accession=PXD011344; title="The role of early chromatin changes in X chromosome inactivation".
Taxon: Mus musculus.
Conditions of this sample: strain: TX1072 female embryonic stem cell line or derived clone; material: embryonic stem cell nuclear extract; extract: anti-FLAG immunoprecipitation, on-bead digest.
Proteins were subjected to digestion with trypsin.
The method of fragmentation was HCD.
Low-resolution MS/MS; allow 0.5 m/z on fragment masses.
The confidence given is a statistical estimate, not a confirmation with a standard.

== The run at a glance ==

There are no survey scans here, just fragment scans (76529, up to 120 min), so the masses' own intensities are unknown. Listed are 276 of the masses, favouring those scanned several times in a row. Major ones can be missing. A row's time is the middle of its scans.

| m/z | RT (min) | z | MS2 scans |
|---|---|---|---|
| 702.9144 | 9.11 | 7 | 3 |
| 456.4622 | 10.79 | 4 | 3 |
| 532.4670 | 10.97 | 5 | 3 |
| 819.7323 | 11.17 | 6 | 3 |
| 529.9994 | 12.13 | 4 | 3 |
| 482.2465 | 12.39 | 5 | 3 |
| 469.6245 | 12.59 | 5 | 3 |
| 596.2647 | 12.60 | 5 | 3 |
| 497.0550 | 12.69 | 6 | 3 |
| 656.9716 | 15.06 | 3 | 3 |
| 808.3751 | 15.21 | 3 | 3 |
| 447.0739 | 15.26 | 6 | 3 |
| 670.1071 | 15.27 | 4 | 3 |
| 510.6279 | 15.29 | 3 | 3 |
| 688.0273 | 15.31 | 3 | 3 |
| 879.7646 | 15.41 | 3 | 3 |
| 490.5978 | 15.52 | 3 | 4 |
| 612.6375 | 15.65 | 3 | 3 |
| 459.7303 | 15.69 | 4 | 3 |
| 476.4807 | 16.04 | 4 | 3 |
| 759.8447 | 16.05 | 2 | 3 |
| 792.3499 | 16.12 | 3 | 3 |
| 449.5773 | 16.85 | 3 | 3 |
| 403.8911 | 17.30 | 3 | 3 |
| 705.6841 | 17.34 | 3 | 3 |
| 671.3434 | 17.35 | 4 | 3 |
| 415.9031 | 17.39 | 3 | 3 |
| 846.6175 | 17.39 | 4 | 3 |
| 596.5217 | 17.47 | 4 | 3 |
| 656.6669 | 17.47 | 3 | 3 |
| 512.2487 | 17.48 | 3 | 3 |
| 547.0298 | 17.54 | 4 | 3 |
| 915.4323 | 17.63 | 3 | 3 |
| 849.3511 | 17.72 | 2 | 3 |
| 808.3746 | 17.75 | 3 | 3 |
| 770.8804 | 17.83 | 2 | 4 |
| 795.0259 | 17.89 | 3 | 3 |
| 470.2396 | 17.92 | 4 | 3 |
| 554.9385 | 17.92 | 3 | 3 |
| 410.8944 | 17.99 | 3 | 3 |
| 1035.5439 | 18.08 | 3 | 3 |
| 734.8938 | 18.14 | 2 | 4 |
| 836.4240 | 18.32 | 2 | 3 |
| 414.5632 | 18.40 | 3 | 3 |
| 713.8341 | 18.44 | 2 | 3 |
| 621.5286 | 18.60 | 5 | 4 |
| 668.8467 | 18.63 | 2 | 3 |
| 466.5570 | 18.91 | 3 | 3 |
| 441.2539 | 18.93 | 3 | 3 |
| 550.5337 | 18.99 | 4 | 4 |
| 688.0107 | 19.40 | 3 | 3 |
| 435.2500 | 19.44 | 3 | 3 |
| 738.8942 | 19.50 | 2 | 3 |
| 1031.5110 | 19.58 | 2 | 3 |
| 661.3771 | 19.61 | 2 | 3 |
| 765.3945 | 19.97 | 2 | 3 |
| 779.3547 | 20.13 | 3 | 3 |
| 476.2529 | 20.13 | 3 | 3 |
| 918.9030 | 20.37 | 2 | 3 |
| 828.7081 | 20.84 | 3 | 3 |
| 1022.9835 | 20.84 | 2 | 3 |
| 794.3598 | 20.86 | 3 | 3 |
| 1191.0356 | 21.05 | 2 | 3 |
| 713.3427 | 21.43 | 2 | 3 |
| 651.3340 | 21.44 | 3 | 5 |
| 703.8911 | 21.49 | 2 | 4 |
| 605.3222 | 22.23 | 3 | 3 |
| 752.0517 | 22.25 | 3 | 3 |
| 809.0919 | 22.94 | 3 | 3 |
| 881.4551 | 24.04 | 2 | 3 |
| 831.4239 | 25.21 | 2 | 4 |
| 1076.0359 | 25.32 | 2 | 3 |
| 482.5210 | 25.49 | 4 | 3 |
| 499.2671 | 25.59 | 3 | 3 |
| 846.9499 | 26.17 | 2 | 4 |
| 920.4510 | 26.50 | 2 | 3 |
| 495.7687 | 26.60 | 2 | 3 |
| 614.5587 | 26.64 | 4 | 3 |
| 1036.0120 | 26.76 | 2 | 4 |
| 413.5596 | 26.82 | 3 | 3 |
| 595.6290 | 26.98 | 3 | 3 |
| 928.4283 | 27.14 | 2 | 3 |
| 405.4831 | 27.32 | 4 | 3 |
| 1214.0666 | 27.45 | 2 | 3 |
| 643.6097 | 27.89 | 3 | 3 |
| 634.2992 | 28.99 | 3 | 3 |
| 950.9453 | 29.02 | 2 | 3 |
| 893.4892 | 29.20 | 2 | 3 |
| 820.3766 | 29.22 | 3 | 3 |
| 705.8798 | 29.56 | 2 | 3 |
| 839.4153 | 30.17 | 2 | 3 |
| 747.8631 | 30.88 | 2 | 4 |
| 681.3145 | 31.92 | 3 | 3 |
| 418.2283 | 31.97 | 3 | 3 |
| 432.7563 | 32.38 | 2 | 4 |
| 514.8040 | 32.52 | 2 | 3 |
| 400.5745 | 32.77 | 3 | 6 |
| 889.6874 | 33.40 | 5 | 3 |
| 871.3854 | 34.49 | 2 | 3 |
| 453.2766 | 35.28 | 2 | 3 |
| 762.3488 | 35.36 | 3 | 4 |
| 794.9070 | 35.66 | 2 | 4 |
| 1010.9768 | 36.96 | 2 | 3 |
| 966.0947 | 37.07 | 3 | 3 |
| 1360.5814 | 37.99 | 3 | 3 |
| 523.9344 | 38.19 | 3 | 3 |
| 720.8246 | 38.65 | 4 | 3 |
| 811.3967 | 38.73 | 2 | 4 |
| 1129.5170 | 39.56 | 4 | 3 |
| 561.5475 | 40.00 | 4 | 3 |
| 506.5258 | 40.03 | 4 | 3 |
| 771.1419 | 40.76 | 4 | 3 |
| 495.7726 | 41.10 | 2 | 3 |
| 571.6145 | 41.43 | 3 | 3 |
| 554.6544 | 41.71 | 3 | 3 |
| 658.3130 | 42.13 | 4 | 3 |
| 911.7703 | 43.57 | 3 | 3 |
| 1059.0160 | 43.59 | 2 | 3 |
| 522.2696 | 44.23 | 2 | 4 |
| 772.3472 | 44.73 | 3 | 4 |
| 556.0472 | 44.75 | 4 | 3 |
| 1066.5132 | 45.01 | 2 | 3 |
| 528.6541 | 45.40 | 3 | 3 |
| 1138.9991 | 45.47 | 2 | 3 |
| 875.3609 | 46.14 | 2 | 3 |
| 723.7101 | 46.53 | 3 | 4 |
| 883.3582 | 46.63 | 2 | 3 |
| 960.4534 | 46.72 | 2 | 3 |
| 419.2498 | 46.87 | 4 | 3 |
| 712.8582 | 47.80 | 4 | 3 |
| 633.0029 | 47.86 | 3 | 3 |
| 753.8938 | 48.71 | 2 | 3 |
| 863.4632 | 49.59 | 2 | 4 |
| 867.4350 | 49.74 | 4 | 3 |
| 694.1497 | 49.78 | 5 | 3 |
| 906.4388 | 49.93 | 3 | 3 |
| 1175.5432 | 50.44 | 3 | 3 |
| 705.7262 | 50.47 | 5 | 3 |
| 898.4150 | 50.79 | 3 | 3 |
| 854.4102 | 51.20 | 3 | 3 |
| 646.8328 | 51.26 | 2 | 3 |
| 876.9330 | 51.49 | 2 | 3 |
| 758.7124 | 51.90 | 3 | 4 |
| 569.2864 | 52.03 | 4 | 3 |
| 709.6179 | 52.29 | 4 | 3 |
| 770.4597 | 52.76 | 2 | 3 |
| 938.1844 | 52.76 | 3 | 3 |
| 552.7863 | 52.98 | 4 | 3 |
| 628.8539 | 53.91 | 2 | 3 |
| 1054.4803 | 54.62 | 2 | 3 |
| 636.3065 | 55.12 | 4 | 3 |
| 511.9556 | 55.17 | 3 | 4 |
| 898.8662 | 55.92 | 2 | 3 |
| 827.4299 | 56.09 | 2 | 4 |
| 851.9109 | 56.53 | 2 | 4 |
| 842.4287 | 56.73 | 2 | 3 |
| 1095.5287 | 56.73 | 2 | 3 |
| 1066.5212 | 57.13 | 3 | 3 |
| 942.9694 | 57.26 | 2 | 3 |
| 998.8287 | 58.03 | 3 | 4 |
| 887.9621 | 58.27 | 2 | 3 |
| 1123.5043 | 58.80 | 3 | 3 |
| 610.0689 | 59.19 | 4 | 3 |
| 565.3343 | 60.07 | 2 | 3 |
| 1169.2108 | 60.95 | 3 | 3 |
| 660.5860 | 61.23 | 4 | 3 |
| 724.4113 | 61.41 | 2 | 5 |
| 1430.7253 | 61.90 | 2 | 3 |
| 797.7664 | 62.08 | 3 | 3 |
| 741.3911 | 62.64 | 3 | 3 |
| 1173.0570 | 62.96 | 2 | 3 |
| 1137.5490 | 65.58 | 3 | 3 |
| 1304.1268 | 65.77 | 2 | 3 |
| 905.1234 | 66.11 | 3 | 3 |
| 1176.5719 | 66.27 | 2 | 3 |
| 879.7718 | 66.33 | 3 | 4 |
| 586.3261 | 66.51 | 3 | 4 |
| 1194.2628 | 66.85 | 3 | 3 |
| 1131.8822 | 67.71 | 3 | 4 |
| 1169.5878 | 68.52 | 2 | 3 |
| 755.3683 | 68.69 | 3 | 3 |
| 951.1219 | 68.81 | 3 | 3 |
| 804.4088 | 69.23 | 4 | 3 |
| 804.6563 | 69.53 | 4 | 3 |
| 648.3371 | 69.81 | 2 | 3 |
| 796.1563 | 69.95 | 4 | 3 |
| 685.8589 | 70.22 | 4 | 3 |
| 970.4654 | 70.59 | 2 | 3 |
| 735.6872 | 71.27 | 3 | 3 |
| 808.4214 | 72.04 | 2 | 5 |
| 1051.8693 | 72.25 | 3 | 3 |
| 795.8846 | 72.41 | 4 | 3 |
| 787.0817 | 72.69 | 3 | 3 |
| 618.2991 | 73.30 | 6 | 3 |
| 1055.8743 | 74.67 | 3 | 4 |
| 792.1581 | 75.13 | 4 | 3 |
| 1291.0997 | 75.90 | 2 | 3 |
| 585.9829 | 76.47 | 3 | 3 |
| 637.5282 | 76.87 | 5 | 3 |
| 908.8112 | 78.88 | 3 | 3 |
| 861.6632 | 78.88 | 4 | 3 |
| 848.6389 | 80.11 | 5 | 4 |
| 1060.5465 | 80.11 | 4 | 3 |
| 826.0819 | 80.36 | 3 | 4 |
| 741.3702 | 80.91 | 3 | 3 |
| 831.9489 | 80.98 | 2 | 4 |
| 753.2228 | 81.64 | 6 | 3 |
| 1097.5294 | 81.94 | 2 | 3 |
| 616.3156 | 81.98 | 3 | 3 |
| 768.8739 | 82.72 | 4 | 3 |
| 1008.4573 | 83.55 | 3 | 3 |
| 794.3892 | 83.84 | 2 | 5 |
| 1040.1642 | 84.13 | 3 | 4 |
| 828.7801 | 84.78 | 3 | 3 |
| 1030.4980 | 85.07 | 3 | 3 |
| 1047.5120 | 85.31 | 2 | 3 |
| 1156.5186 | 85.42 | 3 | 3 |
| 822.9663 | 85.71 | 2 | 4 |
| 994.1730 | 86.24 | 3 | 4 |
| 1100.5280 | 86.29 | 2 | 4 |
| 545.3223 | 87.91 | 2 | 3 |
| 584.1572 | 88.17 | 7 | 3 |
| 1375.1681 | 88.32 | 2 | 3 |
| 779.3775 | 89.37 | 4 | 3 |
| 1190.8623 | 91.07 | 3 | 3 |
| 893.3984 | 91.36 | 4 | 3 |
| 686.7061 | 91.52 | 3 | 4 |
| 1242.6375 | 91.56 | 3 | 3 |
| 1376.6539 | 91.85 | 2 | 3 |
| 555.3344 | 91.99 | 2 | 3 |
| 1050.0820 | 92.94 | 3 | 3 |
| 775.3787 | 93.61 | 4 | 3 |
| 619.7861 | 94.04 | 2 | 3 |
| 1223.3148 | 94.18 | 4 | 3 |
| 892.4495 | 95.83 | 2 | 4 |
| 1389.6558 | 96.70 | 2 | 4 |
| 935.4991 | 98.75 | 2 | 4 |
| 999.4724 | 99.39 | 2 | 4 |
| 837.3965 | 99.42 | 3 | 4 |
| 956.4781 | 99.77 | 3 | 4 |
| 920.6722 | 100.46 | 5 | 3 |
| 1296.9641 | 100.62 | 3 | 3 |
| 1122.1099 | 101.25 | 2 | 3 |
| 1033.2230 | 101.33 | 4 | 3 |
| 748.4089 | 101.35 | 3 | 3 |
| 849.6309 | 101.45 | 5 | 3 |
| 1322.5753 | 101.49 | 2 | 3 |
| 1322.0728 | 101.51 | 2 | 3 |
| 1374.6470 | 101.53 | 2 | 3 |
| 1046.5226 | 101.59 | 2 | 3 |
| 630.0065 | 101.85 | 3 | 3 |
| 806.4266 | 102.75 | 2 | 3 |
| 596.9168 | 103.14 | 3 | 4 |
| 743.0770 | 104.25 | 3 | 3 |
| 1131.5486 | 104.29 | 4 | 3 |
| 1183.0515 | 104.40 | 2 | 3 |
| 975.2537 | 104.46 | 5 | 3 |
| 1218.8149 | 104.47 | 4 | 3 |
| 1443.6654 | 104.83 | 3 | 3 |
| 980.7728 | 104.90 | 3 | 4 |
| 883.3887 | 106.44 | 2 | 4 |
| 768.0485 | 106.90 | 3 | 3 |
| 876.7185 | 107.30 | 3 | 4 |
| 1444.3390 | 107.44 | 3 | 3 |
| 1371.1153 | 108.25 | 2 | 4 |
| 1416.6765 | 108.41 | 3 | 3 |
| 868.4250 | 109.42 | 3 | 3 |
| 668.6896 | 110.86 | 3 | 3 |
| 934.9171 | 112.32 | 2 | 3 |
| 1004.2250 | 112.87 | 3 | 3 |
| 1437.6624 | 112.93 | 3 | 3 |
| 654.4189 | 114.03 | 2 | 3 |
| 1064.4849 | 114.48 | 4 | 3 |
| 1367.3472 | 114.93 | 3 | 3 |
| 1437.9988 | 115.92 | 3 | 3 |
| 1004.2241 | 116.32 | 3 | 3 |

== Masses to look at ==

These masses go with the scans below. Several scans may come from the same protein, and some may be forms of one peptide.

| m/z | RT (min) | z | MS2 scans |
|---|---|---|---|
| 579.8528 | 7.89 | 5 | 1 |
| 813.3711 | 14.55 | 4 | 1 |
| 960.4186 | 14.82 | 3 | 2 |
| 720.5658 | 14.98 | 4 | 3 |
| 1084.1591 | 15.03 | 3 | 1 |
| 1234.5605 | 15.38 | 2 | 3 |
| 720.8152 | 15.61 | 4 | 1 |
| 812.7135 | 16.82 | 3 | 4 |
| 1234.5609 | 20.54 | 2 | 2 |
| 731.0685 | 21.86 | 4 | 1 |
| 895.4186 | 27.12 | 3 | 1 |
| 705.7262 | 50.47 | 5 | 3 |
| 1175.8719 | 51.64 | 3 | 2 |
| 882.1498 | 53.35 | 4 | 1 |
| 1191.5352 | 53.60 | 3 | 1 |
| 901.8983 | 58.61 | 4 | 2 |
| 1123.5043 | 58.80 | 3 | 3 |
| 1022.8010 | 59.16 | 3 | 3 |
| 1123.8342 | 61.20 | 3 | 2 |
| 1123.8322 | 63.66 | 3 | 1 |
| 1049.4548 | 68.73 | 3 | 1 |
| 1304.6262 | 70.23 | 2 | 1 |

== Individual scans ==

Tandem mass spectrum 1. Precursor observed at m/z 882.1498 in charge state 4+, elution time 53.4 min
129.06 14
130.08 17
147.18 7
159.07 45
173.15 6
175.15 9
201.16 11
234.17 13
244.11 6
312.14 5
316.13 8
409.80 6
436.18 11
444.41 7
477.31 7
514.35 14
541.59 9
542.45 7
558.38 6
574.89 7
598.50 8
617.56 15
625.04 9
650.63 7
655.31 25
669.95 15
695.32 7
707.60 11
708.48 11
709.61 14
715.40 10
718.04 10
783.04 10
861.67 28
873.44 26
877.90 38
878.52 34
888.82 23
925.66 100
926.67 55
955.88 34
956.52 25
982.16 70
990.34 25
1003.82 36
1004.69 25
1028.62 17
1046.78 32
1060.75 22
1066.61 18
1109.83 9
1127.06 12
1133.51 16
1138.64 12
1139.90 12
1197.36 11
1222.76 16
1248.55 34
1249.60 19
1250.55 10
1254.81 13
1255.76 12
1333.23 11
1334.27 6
Fragment matches: a1 or y1-18 129.06, y1-17 130.08, y1 147.18, imm W 159.07, y2 234.17, b4^2 244.11, b7^2 409.80, y4 477.31, y16^3 574.89, y17^3 598.50, y18^3 617.56, b11^2 625.04, b6 715.40, b12^2 718.04, y16^2 861.67, p-18^4 877.90, y18^2 925.66, y19^2 982.16, y20^2 1046.78, b10 1133.51, y21^2 1139.90, y22^2 1197.36, b23^2 1222.76, b11 1248.55, b11 iso1 1249.60, y23^2 1254.81
Sequences that fit:
- RLSENN(deam)CSLDDWEIGAGHLSSSAFNSEKNESK, 0.50
- RLSEN(deam)NCSLDDWEIGAGHLSSSAFNSEKNESK, 0.40
These differ only in where the modification sits.
From: LIM domain and actin-binding protein 1 (Lima1, Q9ERG0)

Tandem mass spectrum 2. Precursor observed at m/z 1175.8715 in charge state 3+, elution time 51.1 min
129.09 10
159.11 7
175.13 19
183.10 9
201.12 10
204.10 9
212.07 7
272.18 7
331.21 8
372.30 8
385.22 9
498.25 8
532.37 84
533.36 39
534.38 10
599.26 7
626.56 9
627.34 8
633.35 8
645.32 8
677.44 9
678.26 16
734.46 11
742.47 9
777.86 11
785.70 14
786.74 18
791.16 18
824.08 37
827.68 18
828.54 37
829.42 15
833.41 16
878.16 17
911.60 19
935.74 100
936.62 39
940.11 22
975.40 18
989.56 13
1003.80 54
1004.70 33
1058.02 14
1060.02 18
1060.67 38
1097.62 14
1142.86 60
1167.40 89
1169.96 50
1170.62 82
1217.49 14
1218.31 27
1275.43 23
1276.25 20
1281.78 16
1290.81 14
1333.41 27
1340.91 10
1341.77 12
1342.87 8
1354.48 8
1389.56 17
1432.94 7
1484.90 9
Fragment matches: imm W 159.11, y1 175.13, b2-18 183.10, b2 201.12, b6^2 331.21, y5 633.35, a8 833.41, y16^2 911.60, y17^2 940.11, y18^2 975.40, y19^2 1003.80, y20^2 1060.67, p-18^3 1169.96, b23^2 1217.49, y22^2 1218.31, b24^2 or y23^2 1275.43, y24^2 1333.41, y25^2 or b12-17 1389.56, y26^2 1432.94, y27^2 or y13 1484.90
Sequences that fit:
- LSENNCSLDDWEIGAGHLSSSAFN(deam)SEKNESKR, 0.50
- LSENNCSLDDWEIGAGHLSSSAFNSEKN(deam)ESKR, 0.15
- LSENNCSLDDWEIGAGHLSSSAFNSEKNESKR with an M+1 precursor, 0.05
- none of these, 0.30
From: LIM domain and actin-binding protein 1 (Lima1, Q9ERG0), if the peptide is right

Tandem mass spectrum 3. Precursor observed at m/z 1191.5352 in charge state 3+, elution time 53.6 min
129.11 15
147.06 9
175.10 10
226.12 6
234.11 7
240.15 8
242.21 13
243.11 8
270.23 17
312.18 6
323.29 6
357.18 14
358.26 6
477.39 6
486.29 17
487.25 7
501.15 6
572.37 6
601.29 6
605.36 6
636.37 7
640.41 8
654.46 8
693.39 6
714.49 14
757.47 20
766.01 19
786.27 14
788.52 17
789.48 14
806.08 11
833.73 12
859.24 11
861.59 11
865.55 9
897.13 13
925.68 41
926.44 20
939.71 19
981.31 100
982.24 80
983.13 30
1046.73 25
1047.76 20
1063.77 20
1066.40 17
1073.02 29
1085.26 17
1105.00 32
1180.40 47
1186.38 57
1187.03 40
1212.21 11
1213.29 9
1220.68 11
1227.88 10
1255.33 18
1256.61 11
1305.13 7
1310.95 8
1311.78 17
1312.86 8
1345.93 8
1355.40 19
Fragment matches: a1 or y1-18 129.11, y1 147.06, y2 234.11, a2 242.21, b2 270.23, b3 357.18, y4 477.39, b4 486.29, b4 iso1 487.25, a5 572.37, y5 605.36, b6 714.49, b13^2 806.08, y16^2 861.59, b7 865.55, y17^2 897.13, y18^2 925.68, y20^2 1046.73, y29^3 1073.02, b10 1180.40
Sequences that fit:
- RLSENNC(triox)SLDDWEIGAGHLSSSAFNSEKNESK, 0.85
- none of these, 0.15
From: LIM domain and actin-binding protein 1 (Lima1, Q9ERG0)

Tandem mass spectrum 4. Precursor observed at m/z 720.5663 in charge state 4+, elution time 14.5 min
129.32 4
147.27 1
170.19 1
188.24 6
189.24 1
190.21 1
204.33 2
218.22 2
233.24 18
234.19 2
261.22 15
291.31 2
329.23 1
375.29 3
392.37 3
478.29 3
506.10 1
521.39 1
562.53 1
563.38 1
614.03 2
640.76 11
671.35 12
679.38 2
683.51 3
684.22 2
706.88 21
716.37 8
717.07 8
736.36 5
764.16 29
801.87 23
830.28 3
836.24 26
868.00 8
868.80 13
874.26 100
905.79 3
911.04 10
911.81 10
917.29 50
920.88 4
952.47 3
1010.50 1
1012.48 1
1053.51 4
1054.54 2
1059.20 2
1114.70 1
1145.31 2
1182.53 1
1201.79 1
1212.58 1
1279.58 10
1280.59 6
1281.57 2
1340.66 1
Fragment matches: y2 204.33, a2 233.24, b2 or y5^2 261.22, y3 291.31, y4 392.37, b4 478.29, y12^2 640.76, y18-18^3 671.35, p-18^4 716.37, y7 736.36, y21^3 764.16, y22^3 801.87, y16^2 868.80, b25^3 911.81, y9 952.47, y10 1053.51, y10 iso1 1054.54, y19^2 1059.20, y21^2 1145.31, y11 1182.53, y12 1279.58, y12 iso1 1280.59
Sequences that fit:
- MENCLGDSRHEAEKPETSENTETSGK, 0.99
From: LIM domain and actin-binding protein 1 (Lima1, Q9ERG0)

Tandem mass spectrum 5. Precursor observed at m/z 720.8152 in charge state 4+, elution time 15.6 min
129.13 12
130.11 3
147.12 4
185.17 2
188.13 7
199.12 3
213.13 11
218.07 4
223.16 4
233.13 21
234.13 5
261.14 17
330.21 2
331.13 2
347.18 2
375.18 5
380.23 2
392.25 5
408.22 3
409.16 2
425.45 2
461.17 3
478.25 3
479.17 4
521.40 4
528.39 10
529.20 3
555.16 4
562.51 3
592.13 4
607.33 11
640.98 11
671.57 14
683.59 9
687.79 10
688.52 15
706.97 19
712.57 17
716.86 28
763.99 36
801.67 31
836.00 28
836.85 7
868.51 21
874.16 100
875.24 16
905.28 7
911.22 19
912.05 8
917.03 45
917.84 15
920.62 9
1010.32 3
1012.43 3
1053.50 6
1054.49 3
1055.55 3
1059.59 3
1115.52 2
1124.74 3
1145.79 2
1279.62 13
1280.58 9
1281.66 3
Fragment matches: y1-18 129.13, y1 147.12, a2 233.13, b2 261.14, a3 347.18, y4 392.25, b4-17 461.17, b4 478.25, y5 521.40, y21^3 763.99, y22^3 801.67, y23^3 836.00, y24^3 874.16, y25^3 917.03, y10 1053.50, y10 iso1 1054.49, a10 1115.52, y12 1279.62, y12 iso1 1280.58
Sequences that fit:
- MENCLGDSRHEAEKPETSENTETSGK with an M+1 precursor, 0.40
- MENCLGDSRHEAEKPETSEN(deam)TETSGK, 0.30
- MENCLGDSR(cit)HEAEKPETSENTETSGK, 0.15
- none of these, 0.15
From: LIM domain and actin-binding protein 1 (Lima1, Q9ERG0)

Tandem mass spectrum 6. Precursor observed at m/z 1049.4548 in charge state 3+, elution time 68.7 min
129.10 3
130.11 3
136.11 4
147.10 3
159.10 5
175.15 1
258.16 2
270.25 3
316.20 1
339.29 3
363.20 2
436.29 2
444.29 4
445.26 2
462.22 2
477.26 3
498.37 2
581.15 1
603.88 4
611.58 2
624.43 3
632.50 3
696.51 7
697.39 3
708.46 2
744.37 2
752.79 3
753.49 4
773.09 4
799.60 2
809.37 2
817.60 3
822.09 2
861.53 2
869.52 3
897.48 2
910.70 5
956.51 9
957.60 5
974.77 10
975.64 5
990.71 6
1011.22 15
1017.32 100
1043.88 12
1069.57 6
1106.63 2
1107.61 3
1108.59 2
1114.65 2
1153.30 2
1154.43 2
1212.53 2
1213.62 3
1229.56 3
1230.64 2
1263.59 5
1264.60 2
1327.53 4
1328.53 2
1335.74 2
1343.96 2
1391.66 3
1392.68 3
Fragment matches: y1 147.10, imm W 159.10, b2 270.25, b3-98 339.29, y3 363.20, y4 477.26, y11^2 603.88, y5 624.43, y12^2 632.50, b13-98^2 773.09, y16^2 817.60, b7 897.48, y17^2 910.70, y9 956.51, y9 iso1 957.60, b18-98^2 990.71, p-18^3 1043.88, y10 1069.57, b10-98 1114.65, b10 1212.53, b11-98 1229.56, b11-98 iso1 1230.64, y12 1263.59, y12 iso1 1264.60, b11 1327.53, b11 iso1 1328.53, b24^2 1335.74, y14 1391.66
Sequences that fit:
- RLS(ph)ENNCSLDDWEIGAGHLSSSAFNSEK, 0.55
- RLSENNCS(ph)LDDWEIGAGHLSSSAFNSEK, 0.40
These differ only in where the modification sits.
From: LIM domain and actin-binding protein 1 (Lima1, Q9ERG0)

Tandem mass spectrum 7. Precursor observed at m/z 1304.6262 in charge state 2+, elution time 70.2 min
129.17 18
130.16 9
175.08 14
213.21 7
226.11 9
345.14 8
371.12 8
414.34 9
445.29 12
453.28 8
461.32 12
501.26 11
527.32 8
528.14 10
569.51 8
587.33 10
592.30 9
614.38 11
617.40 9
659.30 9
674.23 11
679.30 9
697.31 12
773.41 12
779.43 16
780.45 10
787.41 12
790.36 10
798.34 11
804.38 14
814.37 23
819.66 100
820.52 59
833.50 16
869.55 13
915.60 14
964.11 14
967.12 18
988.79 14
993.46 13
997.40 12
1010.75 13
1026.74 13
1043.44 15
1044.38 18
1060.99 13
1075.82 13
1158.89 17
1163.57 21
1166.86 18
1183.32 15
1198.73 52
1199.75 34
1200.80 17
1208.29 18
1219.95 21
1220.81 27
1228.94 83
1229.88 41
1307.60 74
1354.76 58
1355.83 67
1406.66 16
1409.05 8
Fragment matches: y1-18 129.17, b4-18 371.12, y4 461.32, b6-18 614.38, y6 679.30, a8 804.38, b8-18 814.37, y9-17 993.46, y12 1307.60, y13 1406.66
Sequences that fit:
- VSTTENSLVALSVPAEDDTCN(deam)SQVK, 0.60
- VSTTENSLVALSVPAEDDTCNSQ(deam)VK, 0.10
- none of these, 0.30
These differ only in where the modification sits.
From: LIM domain and actin-binding protein 1 (Lima1, Q9ERG0), if the peptide is right

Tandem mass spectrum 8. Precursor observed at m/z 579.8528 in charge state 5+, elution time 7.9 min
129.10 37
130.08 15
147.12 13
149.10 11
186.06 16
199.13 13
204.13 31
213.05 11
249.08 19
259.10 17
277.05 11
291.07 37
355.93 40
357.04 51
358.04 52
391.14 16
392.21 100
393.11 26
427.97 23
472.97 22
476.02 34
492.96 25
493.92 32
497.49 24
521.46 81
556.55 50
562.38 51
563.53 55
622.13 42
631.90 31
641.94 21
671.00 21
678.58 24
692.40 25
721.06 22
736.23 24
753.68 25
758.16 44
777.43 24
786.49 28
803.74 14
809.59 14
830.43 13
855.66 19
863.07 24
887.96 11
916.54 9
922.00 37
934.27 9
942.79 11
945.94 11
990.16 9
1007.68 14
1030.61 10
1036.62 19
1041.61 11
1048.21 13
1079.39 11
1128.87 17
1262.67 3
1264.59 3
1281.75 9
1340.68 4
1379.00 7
Relative to scan 4, the neutral mass is about 15.99 Da heavier. Recurring here: that scan's y2, y3, y4 and y7. Moved by the same mass: that scan's b4 to 493.92.
Fragment matches: y1-18 129.10, y1 147.12, y2-18 186.06, y2 204.13, a2 249.08, b2-18 259.10, b2 277.05, y3 291.07, b3 391.14, y4 392.21, y4 iso1 393.11, b4-18 476.02, b4 493.92, y5 521.46, y6 622.13, y7 736.23, b16^2 922.00, y9-18 934.27, y12-17 1262.67
Sequences that fit:
- M(ox)ENCLGDSRHEAEKPETSENTETSGK, 0.90
From: LIM domain and actin-binding protein 1 (Lima1, Q9ERG0)

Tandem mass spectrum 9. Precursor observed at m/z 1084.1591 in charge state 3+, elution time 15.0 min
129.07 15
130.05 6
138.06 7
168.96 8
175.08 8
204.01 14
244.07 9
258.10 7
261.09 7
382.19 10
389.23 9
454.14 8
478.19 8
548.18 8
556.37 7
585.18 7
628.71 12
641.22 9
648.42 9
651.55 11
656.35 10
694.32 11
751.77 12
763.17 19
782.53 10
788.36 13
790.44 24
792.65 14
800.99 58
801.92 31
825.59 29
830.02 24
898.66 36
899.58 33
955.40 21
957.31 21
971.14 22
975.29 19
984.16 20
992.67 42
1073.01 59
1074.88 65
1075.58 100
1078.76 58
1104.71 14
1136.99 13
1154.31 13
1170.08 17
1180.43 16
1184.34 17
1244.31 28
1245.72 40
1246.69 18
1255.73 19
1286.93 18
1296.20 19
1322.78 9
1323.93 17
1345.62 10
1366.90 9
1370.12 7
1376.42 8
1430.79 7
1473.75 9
Fragment matches: y1-18 129.07, y2-18 258.10, b2 261.09, y3 389.23, b4 478.19, y5-18 556.37, b6 648.42, b7 763.17, b14^2 or y21^3 800.99, y15^2 825.59, y22^3 or b22^3 830.02, b17-18^2 955.40, y9 992.67, b21^2 1180.43, y22^2 1244.31, y12 1322.78, b25^2 1366.90
Sequences that fit:
- MENCLGDSRHEAEKPETSENTETSGKIEK with an M+1 precursor, 0.75
- MENCLGDSRHEAEKPETSEN(deam)TETSGKIEK, 0.10
The extra dalton could be deamidation or an isotope peak.
From: LIM domain and actin-binding protein 1 (Lima1, Q9ERG0)

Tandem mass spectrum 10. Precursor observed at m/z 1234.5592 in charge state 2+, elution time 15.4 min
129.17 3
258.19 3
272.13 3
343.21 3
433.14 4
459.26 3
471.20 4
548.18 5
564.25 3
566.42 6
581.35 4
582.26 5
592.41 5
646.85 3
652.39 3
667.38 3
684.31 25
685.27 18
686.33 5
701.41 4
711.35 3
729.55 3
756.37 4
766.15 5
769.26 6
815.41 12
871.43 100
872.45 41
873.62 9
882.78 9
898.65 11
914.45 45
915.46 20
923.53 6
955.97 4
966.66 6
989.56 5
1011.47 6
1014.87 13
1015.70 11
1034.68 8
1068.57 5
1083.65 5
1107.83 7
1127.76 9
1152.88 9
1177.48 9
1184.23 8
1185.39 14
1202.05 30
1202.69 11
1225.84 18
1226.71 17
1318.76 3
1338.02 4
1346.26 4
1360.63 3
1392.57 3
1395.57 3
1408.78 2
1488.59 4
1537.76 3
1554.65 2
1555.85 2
Fragment matches: y1-18 129.17, y5 548.18, y12^2 652.39, y6-18 667.38, b5-17 684.31, b5 701.41, y14^2 729.55, b6 815.41, y8 871.43, y8 iso1 872.45, b7 914.45, b7 iso1 915.46, b8 1011.47, p-18^2 1225.84, y13 1360.63, y15-17 1537.76, y15 1554.65
Sequences that fit:
- WEQKENVPPGPEAC(diox)SVHQEGSK, 0.35
- none of these, 0.65
From: LIM domain and actin-binding protein 1 (Lima1, Q9ERG0), if the peptide is right

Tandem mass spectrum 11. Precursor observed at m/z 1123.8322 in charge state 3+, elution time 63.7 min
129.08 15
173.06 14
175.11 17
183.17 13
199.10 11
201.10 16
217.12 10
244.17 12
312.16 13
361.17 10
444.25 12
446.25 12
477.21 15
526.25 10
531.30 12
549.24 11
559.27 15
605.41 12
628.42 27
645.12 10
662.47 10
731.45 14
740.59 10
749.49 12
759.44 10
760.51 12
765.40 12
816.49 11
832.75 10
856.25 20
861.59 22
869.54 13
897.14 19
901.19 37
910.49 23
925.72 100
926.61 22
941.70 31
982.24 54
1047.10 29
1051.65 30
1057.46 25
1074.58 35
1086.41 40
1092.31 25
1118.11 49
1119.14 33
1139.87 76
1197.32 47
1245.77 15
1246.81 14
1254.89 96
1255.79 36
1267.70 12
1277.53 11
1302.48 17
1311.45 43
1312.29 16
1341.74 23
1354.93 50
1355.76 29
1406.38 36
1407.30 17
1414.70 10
Against scan 3, this peptide measures about 203.11 Da lighter. Recurring here: scan 3's y4, y5, y16^2, y17^2 and y18^2.
Fragment matches: y1-18 129.08, a2 173.06, b2-18 183.17, b2 201.10, y2-17 217.12, b3-18 312.16, b4 444.25, y4 477.21, a5 531.30, b5 559.27, y5 605.41, b6-17 645.12, y15^2 832.75, y16^2 861.59, y17^2 897.14, y18^2 925.72, y19^2 982.24, y30^3 1086.41, b10 1092.31, p-18^3 1118.11, y21^2 1139.87, y22^2 1197.32, y23-18^2 1245.77, y23^2 1254.89, y24^2 1311.45, y25^2 1354.93, y26^2 1406.38, y13 1414.70
Sequences that fit:
- LSENN(deam)CSLDDWEIGAGHLSSSAFNSEKNESK, 0.80
- LSEN(deam)NCSLDDWEIGAGHLSSSAFNSEKNESK, 0.15
These differ only in where the modification sits.
From: LIM domain and actin-binding protein 1 (Lima1, Q9ERG0)

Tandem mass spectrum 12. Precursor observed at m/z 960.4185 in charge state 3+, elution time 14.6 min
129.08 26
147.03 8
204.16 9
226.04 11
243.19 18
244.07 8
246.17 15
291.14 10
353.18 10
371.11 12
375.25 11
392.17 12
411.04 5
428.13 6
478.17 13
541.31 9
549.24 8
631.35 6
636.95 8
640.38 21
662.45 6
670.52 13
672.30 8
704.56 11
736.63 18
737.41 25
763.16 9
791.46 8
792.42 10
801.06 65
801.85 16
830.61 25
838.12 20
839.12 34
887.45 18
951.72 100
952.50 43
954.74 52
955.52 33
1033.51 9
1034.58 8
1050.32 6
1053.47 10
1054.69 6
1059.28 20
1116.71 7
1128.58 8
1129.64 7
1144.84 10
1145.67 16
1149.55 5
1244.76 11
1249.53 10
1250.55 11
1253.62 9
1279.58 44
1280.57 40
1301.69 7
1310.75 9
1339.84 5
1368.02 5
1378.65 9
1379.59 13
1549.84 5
The same neutral mass as scan 4, in a different charge state and at about the same time. Shared peaks include that scan's y2, y3, y4, y10, y12, y12^2, y19^2 and y21^2.
Fragment matches: y1-18 129.08, y1 147.03, y2 204.16, b2-18 243.19, y3 291.14, b3 or y4-17 375.25, y4 392.17, b4 478.17, b11^2 636.95, y12^2 640.38, y13^2 704.56, b13^2 or y7 736.63, b7 763.16, b14^2 801.06, p-18^3 954.74, y10 1053.47, y19^2 1059.28, y20^2 1116.71, y21^2 1144.84, y12 1279.58, y12 iso1 1280.57
Sequences that fit:
- MENCLGDSRHEAEKPETSENTETSGK, 0.99
From: LIM domain and actin-binding protein 1 (Lima1, Q9ERG0)

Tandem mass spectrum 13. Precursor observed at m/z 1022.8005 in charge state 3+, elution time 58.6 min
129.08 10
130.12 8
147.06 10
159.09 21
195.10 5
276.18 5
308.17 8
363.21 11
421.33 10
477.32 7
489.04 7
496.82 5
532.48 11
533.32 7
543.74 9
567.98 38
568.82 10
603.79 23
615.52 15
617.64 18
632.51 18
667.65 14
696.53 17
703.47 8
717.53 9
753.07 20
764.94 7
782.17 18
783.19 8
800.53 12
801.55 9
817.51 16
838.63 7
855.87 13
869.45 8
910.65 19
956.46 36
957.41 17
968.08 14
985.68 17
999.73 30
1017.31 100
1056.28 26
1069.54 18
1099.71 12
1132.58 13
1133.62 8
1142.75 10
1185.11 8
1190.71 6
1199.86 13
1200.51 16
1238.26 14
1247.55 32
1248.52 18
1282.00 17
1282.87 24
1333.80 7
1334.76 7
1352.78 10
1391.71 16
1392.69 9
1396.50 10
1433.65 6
Fragment matches: y1-18 or a1 129.08, y1 147.06, imm W 159.09, y2 276.18, y3 363.21, y4 477.32, y11^2 603.79, y12^2 632.51, y14^2 696.53, b12^2 717.53, y15^2 753.07, y16^2 or b7 817.51, b14^2 838.63, y8 869.45, y17^2 910.65, y9 956.46, y9 iso1 957.41, y18^2 968.08, b18^2 999.73, b19^2 1056.28, y10 1069.54, b20^2 1099.71, b10 1132.58, b10 iso1 1133.62, b11 1247.55, b11 iso1 1248.52, b25^2 1352.78, y14 1391.71, y14 iso1 1392.69, b26^2 1396.50, b12 1433.65
Sequences that fit:
- RLSENNCSLDDWEIGAGHLSSSAFNSEK, 0.99
From: LIM domain and actin-binding protein 1 (Lima1, Q9ERG0)

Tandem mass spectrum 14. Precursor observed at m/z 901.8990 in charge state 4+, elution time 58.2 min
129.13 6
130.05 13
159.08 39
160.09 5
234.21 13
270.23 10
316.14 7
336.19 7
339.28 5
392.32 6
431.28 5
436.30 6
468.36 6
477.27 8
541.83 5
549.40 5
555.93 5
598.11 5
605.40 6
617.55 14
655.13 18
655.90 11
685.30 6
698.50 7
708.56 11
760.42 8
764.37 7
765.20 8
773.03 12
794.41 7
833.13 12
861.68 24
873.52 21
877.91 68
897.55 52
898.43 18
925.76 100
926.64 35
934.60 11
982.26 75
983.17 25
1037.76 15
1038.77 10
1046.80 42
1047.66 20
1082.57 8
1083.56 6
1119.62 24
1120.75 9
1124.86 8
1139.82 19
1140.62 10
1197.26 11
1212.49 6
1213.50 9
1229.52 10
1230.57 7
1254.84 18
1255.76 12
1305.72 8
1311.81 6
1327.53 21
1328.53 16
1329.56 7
Against scan 3, this peptide measures about 31.98 Da heavier. Shared peaks include scan 3's b2, y2, y4, y5, y16^2, y18^2 and y20^2. Moved by the same mass: scan 3's b10 to 1212.49.
Fragment matches: y1-17 130.05, imm W 159.08, y2 234.21, b2 270.23, b3-98 339.28, y4 477.27, y9^2 541.83, y5 605.40, y18^3 617.55, y19^3 655.13, b12-98^2 708.56, y21^3 or b20^3 760.42, y14^2 764.37, b13-98^2 773.03, b6 794.41, y15^2 833.13, y16^2 861.68, y18^2 925.76, y19^2 982.26, y20-18^2 or b28-18^3 1037.76, y20^2 1046.80, y9 1082.57, y9 iso1 1083.56, y21^2 or b20^2 1139.82, y22^2 1197.26, b10 1212.49, b23-98^2 1213.50, b11-98 1229.52, b11-98 iso1 1230.57, y23^2 1254.84, b11 or y12 1327.53
Sequences that fit:
- RLS(ph)ENNCSLDDWEIGAGHLSSSAFNSEKNESK, 0.80
- RLSENNCS(ph)LDDWEIGAGHLSSSAFNSEKNESK, 0.10
These differ only in where the modification sits.
From: LIM domain and actin-binding protein 1 (Lima1, Q9ERG0)

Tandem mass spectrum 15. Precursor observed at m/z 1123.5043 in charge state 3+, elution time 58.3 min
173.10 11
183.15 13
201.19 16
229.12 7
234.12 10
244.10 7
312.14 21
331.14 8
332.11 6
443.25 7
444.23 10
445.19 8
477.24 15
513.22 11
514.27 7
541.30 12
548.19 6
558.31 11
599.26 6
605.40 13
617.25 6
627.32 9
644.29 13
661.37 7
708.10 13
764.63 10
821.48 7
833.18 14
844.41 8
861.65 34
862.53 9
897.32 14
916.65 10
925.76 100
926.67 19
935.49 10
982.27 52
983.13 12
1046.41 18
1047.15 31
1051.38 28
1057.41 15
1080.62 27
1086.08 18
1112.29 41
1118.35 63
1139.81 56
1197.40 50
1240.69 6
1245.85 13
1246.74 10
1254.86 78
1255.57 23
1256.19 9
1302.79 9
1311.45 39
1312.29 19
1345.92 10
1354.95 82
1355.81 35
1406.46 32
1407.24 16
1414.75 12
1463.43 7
Relative to scan 3, the neutral mass is about 204.09 Da lighter. Recurring here: that scan's y2, y4, y5, y16^2, y17^2, y18^2 and y20^2. Moved by the same mass: that scan's b7 to 661.37 (b6 here).
Fragment matches: a2 173.10, b2-18 183.15, b2 201.19, y2 234.12, b3-18 312.14, b4 444.23, y4 477.24, b5-17 541.30, b5 558.31, y5 605.40, b6-17 644.29, b6 661.37, y13^2 708.10, y14^2 764.63, y7 821.48, y15^2 833.18, y16^2 861.65, y17^2 897.32, y18-18^2 916.65, y18^2 925.76, y8 935.49, y19^2 982.27, y20^2 1046.41, y30^3 1086.08, y21^2 1139.81, y22^2 1197.40, y11 1240.69, y23^2 1254.86, y24^2 1311.45, y25^2 1354.95, y26^2 or b12 1406.46, y13 1414.75, y27^2 1463.43
Sequences that fit:
- LSENNCSLDDWEIGAGHLSSSAFNSEKNESK, 0.99
From: LIM domain and actin-binding protein 1 (Lima1, Q9ERG0)

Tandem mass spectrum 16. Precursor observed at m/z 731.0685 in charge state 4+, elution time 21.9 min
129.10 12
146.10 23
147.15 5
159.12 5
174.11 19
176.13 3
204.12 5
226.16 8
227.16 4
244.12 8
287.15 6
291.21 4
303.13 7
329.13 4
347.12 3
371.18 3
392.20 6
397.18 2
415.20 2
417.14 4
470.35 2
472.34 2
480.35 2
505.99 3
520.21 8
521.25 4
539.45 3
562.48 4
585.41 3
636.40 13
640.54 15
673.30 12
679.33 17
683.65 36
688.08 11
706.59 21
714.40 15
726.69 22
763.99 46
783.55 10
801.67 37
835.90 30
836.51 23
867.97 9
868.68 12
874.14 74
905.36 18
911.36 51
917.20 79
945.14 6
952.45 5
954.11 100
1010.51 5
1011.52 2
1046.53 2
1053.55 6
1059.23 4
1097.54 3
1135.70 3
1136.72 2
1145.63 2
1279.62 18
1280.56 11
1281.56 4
Against scan 4, this peptide measures about 42.01 Da heavier. The peaks in common include that scan's y9, y10, y12, y12^2, y16^2, y19^2, y21^3 and y22^3. Shifted by that mass: that scan's b4 to 520.21.
Fragment matches: y1-18 129.10, a1 or y3^2 146.10, b1 174.11, y2 204.12, y3 291.21, b2 303.13, y4 392.20, b3 417.14, b4 520.21, y12^2 640.54, b6-17 673.30, y19^3 706.59, p-18^4 726.69, y21^3 763.99, y22^3 801.67, y23^3 835.90, y16^2 868.68, y24^3 or b8-18 874.14, y25^3 917.20, y9 952.45, y10 1053.55, y19^2 1059.23, y12 1279.62, y12 iso1 1280.56
Sequences that fit:
- (ac)-MENCLGDSRHEAEKPETSENTETSGK, 0.99
From: LIM domain and actin-binding protein 1 (Lima1, Q9ERG0)

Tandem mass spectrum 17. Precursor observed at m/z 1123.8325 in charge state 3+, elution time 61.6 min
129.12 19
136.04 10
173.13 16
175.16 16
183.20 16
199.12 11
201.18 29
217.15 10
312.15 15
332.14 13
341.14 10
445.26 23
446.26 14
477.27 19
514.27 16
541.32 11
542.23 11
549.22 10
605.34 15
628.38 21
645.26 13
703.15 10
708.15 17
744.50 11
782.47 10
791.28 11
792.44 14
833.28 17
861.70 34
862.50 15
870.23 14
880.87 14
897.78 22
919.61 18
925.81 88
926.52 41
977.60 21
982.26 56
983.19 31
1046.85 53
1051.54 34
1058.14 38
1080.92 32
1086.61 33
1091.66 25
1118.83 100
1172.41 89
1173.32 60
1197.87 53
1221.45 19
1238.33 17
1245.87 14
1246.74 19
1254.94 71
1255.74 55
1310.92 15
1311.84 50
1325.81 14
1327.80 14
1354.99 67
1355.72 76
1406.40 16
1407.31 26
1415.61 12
Relative to scan 15, this peptide measures about 0.98 Da heavier. Shared peaks include scan 15's y4, y5, y17^2, y18^2, y22^2, y23^2, y24^2 and y25^2.
Fragment matches: b2-18 183.20, b2 201.18, y4 477.27, b5-17 541.32, y5 605.34, b8 861.70, b8 iso1 862.50, y17^2 897.78, y8-17 919.61, y18^2 925.81, y30^3 1086.61, b10 1091.66, y22^2 1197.87, y23^2 1254.94, y24^2 1311.84, y25^2 1354.99, y13 1415.61
Sequences that fit:
- LSENNCSLDDWEIGAGHLSSSAFN(deam)SEKNESK, 0.70
- LSEN(deam)NCSLDDWEIGAGHLSSSAFNSEKNESK, 0.10
- none of these, 0.20
These differ only in where the modification sits.
From: LIM domain and actin-binding protein 1 (Lima1, Q9ERG0), if the peptide is right

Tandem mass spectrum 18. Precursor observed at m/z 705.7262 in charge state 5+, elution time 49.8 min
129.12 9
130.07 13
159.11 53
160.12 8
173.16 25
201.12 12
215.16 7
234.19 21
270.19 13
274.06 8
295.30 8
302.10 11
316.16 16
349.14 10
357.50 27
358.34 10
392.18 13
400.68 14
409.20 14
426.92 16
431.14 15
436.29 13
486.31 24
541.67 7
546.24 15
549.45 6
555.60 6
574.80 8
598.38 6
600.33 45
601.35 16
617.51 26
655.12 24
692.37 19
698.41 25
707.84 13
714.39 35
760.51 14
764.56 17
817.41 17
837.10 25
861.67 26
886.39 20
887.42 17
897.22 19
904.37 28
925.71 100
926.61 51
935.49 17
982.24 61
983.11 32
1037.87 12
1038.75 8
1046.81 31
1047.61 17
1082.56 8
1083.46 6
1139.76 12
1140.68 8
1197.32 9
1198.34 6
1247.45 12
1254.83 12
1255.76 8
Relative to scan 3, this peptide measures about 47.99 Da lighter. Shared peaks include scan 3's b2, b4, b6, y2, y16^2, y17^2, y18^2 and y20^2. Moved by the same mass: that scan's b7 to 817.41.
Fragment matches: a1 or y1-18 129.12, y1-17 130.07, imm W 159.11, y2 234.19, b2 270.19, b7^2 409.20, b4 486.31, y9^2 541.67, y16^3 574.80, y17^3 598.38, b5 600.33, b5 iso1 601.35, y18^3 617.51, y13^2 707.84, b6 714.39, y14^2 764.56, b7 817.41, y23^3 837.10, y16^2 861.67, b8-18 886.39, y17^2 897.22, b8 904.37, y18^2 925.71, y8 935.49, y19^2 982.24, y20^2 1046.81, y9 1082.56, y9 iso1 1083.46, y21^2 1139.76, y22^2 1197.32, b11 1247.45, y23^2 1254.83
Sequences that fit:
- RLSENNCSLDDWEIGAGHLSSSAFNSEKNESK, 0.99
From: LIM domain and actin-binding protein 1 (Lima1, Q9ERG0)

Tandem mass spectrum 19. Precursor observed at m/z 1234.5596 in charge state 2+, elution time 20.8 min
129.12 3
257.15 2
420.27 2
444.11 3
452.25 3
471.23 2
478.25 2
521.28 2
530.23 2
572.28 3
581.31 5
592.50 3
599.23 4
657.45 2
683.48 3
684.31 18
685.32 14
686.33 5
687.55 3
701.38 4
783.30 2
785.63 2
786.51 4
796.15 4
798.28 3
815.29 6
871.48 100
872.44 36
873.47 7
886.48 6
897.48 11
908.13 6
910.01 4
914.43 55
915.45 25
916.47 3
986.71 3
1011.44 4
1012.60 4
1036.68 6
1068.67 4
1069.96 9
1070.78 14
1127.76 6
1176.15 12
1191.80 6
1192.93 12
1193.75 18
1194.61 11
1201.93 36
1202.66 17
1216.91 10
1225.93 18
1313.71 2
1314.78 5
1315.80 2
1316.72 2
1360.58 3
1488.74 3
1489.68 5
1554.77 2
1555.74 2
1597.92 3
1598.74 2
Fragment matches: y1-18 129.12, y4 420.27, b3 444.11, y5-18 530.23, b4 572.28, b5-18 683.48, b5-17 684.31, b5 701.38, b6-17 798.28, b6 815.29, y8 871.48, y8 iso1 872.44, a7 886.48, b7-17 897.48, b7 914.43, b7 iso1 915.45, b8 1011.44, y13 1360.58, y15 1554.77
Sequences that fit:
- WEQKENVPPGPEAC(diox)SVHQEGSK, 0.35
- none of these, 0.65
From: LIM domain and actin-binding protein 1 (Lima1, Q9ERG0), if the peptide is right

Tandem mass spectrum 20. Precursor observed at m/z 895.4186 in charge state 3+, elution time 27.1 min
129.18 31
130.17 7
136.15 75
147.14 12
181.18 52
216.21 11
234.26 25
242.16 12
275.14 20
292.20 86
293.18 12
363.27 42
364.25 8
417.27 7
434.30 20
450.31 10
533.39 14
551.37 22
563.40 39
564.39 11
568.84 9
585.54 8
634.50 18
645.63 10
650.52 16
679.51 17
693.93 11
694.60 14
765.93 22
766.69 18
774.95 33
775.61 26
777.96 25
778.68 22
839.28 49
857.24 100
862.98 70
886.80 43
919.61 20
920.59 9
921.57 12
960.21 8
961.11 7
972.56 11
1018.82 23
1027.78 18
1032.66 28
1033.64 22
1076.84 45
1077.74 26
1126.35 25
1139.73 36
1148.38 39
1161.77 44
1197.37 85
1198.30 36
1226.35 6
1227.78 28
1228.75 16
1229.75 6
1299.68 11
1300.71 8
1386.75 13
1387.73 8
Fragment matches: y1-18 129.18, imm Y 136.15, y1 147.14, y2-18 216.21, y2 234.26, b2-17 275.14, b2 292.20, y3 or b3 363.27, b4-17 417.27, b4 434.30, y4 450.31, b5 533.39, y5 551.37, y10^2 or y15-18^3 568.84, y6 679.51, b14-18^2 or y22-98^3 765.93, b14^2 or y21^3 774.95, y14^2 777.96, p-98^3 862.98, y8 921.57, y17-18^2 960.21, b19-98^2 1018.82, y19-98^2 1027.78, b10-98 1032.66, b10-98 iso1 1033.64, y19^2 1076.84, y20^2 1126.35, y22-98^2 1148.38, y21^2 or b21^2 1161.77, y22^2 1197.37, b22^2 1226.35, y11 1299.68, y11 iso1 1300.71, y12 1386.75, y12 iso1 1387.73
Sequences that fit:
- YQAAVSKQSS(ph)PASYTNELKTSESK, 0.50
- YQAAVS(ph)KQSSPASYTNELKTSESK, 0.20
- YQAAVSKQS(ph)SPASYTNELKTSESK, 0.15
These differ only in where the modification sits.
From: LIM domain and actin-binding protein 1 (Lima1, Q9ERG0)

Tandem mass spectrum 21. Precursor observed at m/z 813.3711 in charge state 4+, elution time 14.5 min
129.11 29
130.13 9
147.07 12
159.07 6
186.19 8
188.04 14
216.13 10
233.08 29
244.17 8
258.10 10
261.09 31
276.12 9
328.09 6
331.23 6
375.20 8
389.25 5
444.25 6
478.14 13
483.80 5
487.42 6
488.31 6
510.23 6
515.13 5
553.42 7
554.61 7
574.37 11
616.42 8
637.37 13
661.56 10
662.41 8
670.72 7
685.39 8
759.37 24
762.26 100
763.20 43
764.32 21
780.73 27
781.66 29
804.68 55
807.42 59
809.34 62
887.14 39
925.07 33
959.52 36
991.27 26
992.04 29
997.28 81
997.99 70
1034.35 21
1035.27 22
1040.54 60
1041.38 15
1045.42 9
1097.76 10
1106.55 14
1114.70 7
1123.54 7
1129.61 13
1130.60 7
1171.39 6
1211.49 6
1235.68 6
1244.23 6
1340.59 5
Fragment matches: y1-18 129.11, y1 147.07, b3^2 188.04, a2 233.08, y2-18 258.10, b2 261.09, y2 276.12, y6^2 331.23, b3 375.20, y3 389.25, b4 478.14, y5 574.37, y7 762.26, y24^3 887.14, y25^3 925.07, y26^3 959.52, y27^3 997.28, b28^3 1035.27, y28^3 1040.54, y19-17^2 or y19-18^2 1045.42, y10 1106.55, b20^2 1129.61, y22^2 1244.23
Sequences that fit:
- MENCLGDSRHEAEKPETSENTETSGKIEK with an M+1 precursor, 0.98
From: LIM domain and actin-binding protein 1 (Lima1, Q9ERG0)

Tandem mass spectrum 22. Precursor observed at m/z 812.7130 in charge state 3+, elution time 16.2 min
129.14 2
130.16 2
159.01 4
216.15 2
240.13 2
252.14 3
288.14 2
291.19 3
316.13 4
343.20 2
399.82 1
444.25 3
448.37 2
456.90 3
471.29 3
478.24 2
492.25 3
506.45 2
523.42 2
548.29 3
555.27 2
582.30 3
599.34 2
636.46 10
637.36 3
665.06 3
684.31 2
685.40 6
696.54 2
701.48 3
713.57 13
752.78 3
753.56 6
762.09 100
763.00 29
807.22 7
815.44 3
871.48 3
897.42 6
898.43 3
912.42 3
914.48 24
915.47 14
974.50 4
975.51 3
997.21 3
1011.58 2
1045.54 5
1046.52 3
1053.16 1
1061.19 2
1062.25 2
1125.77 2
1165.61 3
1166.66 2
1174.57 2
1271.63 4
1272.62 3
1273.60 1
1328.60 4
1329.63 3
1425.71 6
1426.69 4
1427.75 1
Fragment matches: y3 291.19, b2 316.13, b3 444.25, b8^2 506.45, y10^2 523.42, y5 548.29, y12^2 636.46, y6 685.40, b5 701.48, y14^2 713.57, y15^2 762.09, b6 815.44, y8 871.48, b7-17 897.42, b7-17 iso1 898.43, b7 914.48, b7 iso1 915.47, y9 974.50, y9 iso1 975.51, y19^2 997.21, b8 1011.58, y10 1045.54, y10 iso1 1046.52, y20^2 1061.19, b10 1165.61, b10 iso1 1166.66, y11 1174.57, y12 1271.63, y12 iso1 1272.62, y13 1328.60, y13 iso1 1329.63, y14 1425.71, y14 iso1 1426.69
Sequences that fit:
- WEQKENVPPGPEACSVHQEGSK, 0.99
From: LIM domain and actin-binding protein 1 (Lima1, Q9ERG0)

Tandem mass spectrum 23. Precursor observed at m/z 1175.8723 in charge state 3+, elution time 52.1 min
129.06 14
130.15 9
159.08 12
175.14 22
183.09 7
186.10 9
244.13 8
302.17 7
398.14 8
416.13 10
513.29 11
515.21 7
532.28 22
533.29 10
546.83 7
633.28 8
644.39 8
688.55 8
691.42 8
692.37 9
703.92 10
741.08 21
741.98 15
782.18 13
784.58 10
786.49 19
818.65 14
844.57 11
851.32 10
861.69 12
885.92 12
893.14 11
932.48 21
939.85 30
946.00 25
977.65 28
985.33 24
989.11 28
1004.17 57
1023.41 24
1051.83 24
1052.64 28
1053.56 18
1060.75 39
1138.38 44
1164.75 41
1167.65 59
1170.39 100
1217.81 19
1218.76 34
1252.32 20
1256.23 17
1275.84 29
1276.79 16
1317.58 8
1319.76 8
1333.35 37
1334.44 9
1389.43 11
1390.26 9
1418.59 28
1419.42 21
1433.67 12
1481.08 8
Against scan 15, this peptide measures about 157.10 Da heavier. Moved by the same mass, divided by the ion's charge: scan 15's y13^2 to 786.49 (y14^2 here), y16^2 to 939.85 (y17^2 here), y18^2 to 1004.17 (y19^2 here), y19^2 to 1060.75 (y20^2 here), y22^2 to 1275.84 (y23^2 here).
Fragment matches: imm W 159.08, y1 175.14, b2-18 183.09, a3 302.17, a4 416.13, y9^2 546.83, y5 633.28, b12^2 703.92, y14^2 786.49, y17^2 939.85, y8 977.65, y19^2 1004.17, y20^2 1060.75, y31^3 1138.38, b23^2 1217.81, y23^2 1275.84, y24^2 1333.35, b12-17 or y25^2 1389.43
Sequences that fit:
- LSENNCSLDDWEIGAGHLSSSAFN(deam)SEKNESKR, 0.80
- none of these, 0.20
From: LIM domain and actin-binding protein 1 (Lima1, Q9ERG0), if the peptide is right

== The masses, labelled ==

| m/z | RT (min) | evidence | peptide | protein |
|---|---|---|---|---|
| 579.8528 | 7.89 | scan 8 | M(ox)ENCLGDSRHEAEKPETSENTETSGK | Lima1 |
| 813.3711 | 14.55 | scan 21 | MENCLGDSRHEAEKPETSENTETSGKIEK with an M+1 precursor | Lima1 |
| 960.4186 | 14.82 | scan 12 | MENCLGDSRHEAEKPETSENTETSGK | Lima1 |
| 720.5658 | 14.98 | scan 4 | MENCLGDSRHEAEKPETSENTETSGK | Lima1 |
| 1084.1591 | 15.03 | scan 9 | MENCLGDSRHEAEKPETSENTETSGKIEK with an M+1 precursor (uncertain) | Lima1 |
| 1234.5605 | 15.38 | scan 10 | WEQKENVPPGPEAC(diox)SVHQEGSK (only a guess) | Lima1, if the peptide is right |
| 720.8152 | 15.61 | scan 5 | MENCLGDSRHEAEKPETSENTETSGK with an M+1 precursor (modification uncertain) | Lima1 |
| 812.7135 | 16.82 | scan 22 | WEQKENVPPGPEACSVHQEGSK | Lima1 |
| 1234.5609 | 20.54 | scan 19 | WEQKENVPPGPEAC(diox)SVHQEGSK (only a guess) | Lima1, if the peptide is right |
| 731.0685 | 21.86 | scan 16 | (ac)-MENCLGDSRHEAEKPETSENTETSGK | Lima1 |
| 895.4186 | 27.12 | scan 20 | YQAAVSKQSS(ph)PASYTNELKTSESK (site uncertain) | Lima1 |
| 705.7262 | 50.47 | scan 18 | RLSENNCSLDDWEIGAGHLSSSAFNSEKNESK | Lima1 |
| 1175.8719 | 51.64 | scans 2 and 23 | LSENNCSLDDWEIGAGHLSSSAFN(deam)SEKNESKR (uncertain) | Lima1, if the peptide is right |
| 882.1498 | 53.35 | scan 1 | RLSENN(deam)CSLDDWEIGAGHLSSSAFNSEKNESK (site uncertain) | Lima1 |
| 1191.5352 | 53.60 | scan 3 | RLSENNC(triox)SLDDWEIGAGHLSSSAFNSEKNESK | Lima1 |
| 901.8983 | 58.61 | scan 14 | RLS(ph)ENNCSLDDWEIGAGHLSSSAFNSEKNESK (site uncertain) | Lima1 |
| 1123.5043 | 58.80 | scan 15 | LSENNCSLDDWEIGAGHLSSSAFNSEKNESK | Lima1 |
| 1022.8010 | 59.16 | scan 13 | RLSENNCSLDDWEIGAGHLSSSAFNSEK | Lima1 |
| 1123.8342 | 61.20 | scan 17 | LSENNCSLDDWEIGAGHLSSSAFN(deam)SEKNESK (uncertain) | Lima1, if the peptide is right |
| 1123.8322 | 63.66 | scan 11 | LSENN(deam)CSLDDWEIGAGHLSSSAFNSEKNESK (site uncertain) | Lima1 |
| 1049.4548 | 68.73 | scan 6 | RLS(ph)ENNCSLDDWEIGAGHLSSSAFNSEK (site uncertain) | Lima1 |
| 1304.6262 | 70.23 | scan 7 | VSTTENSLVALSVPAEDDTCN(deam)SQVK (uncertain) | Lima1, if the peptide is right |

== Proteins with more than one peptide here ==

- Scans 1, 3, 4, 5, 6, 8, 9, 11, 12, 13, 14, 15, 16, 18, 20, 21 and 22: 7 peptides of LIM domain and actin-binding protein 1 (Lima1, Q9ERG0). These scans cover residues 161-189, 223-254, 274-297 and 301-322 of its 753 residues. Scans 2, 7, 10, 17, 19 and 23 may belong here too.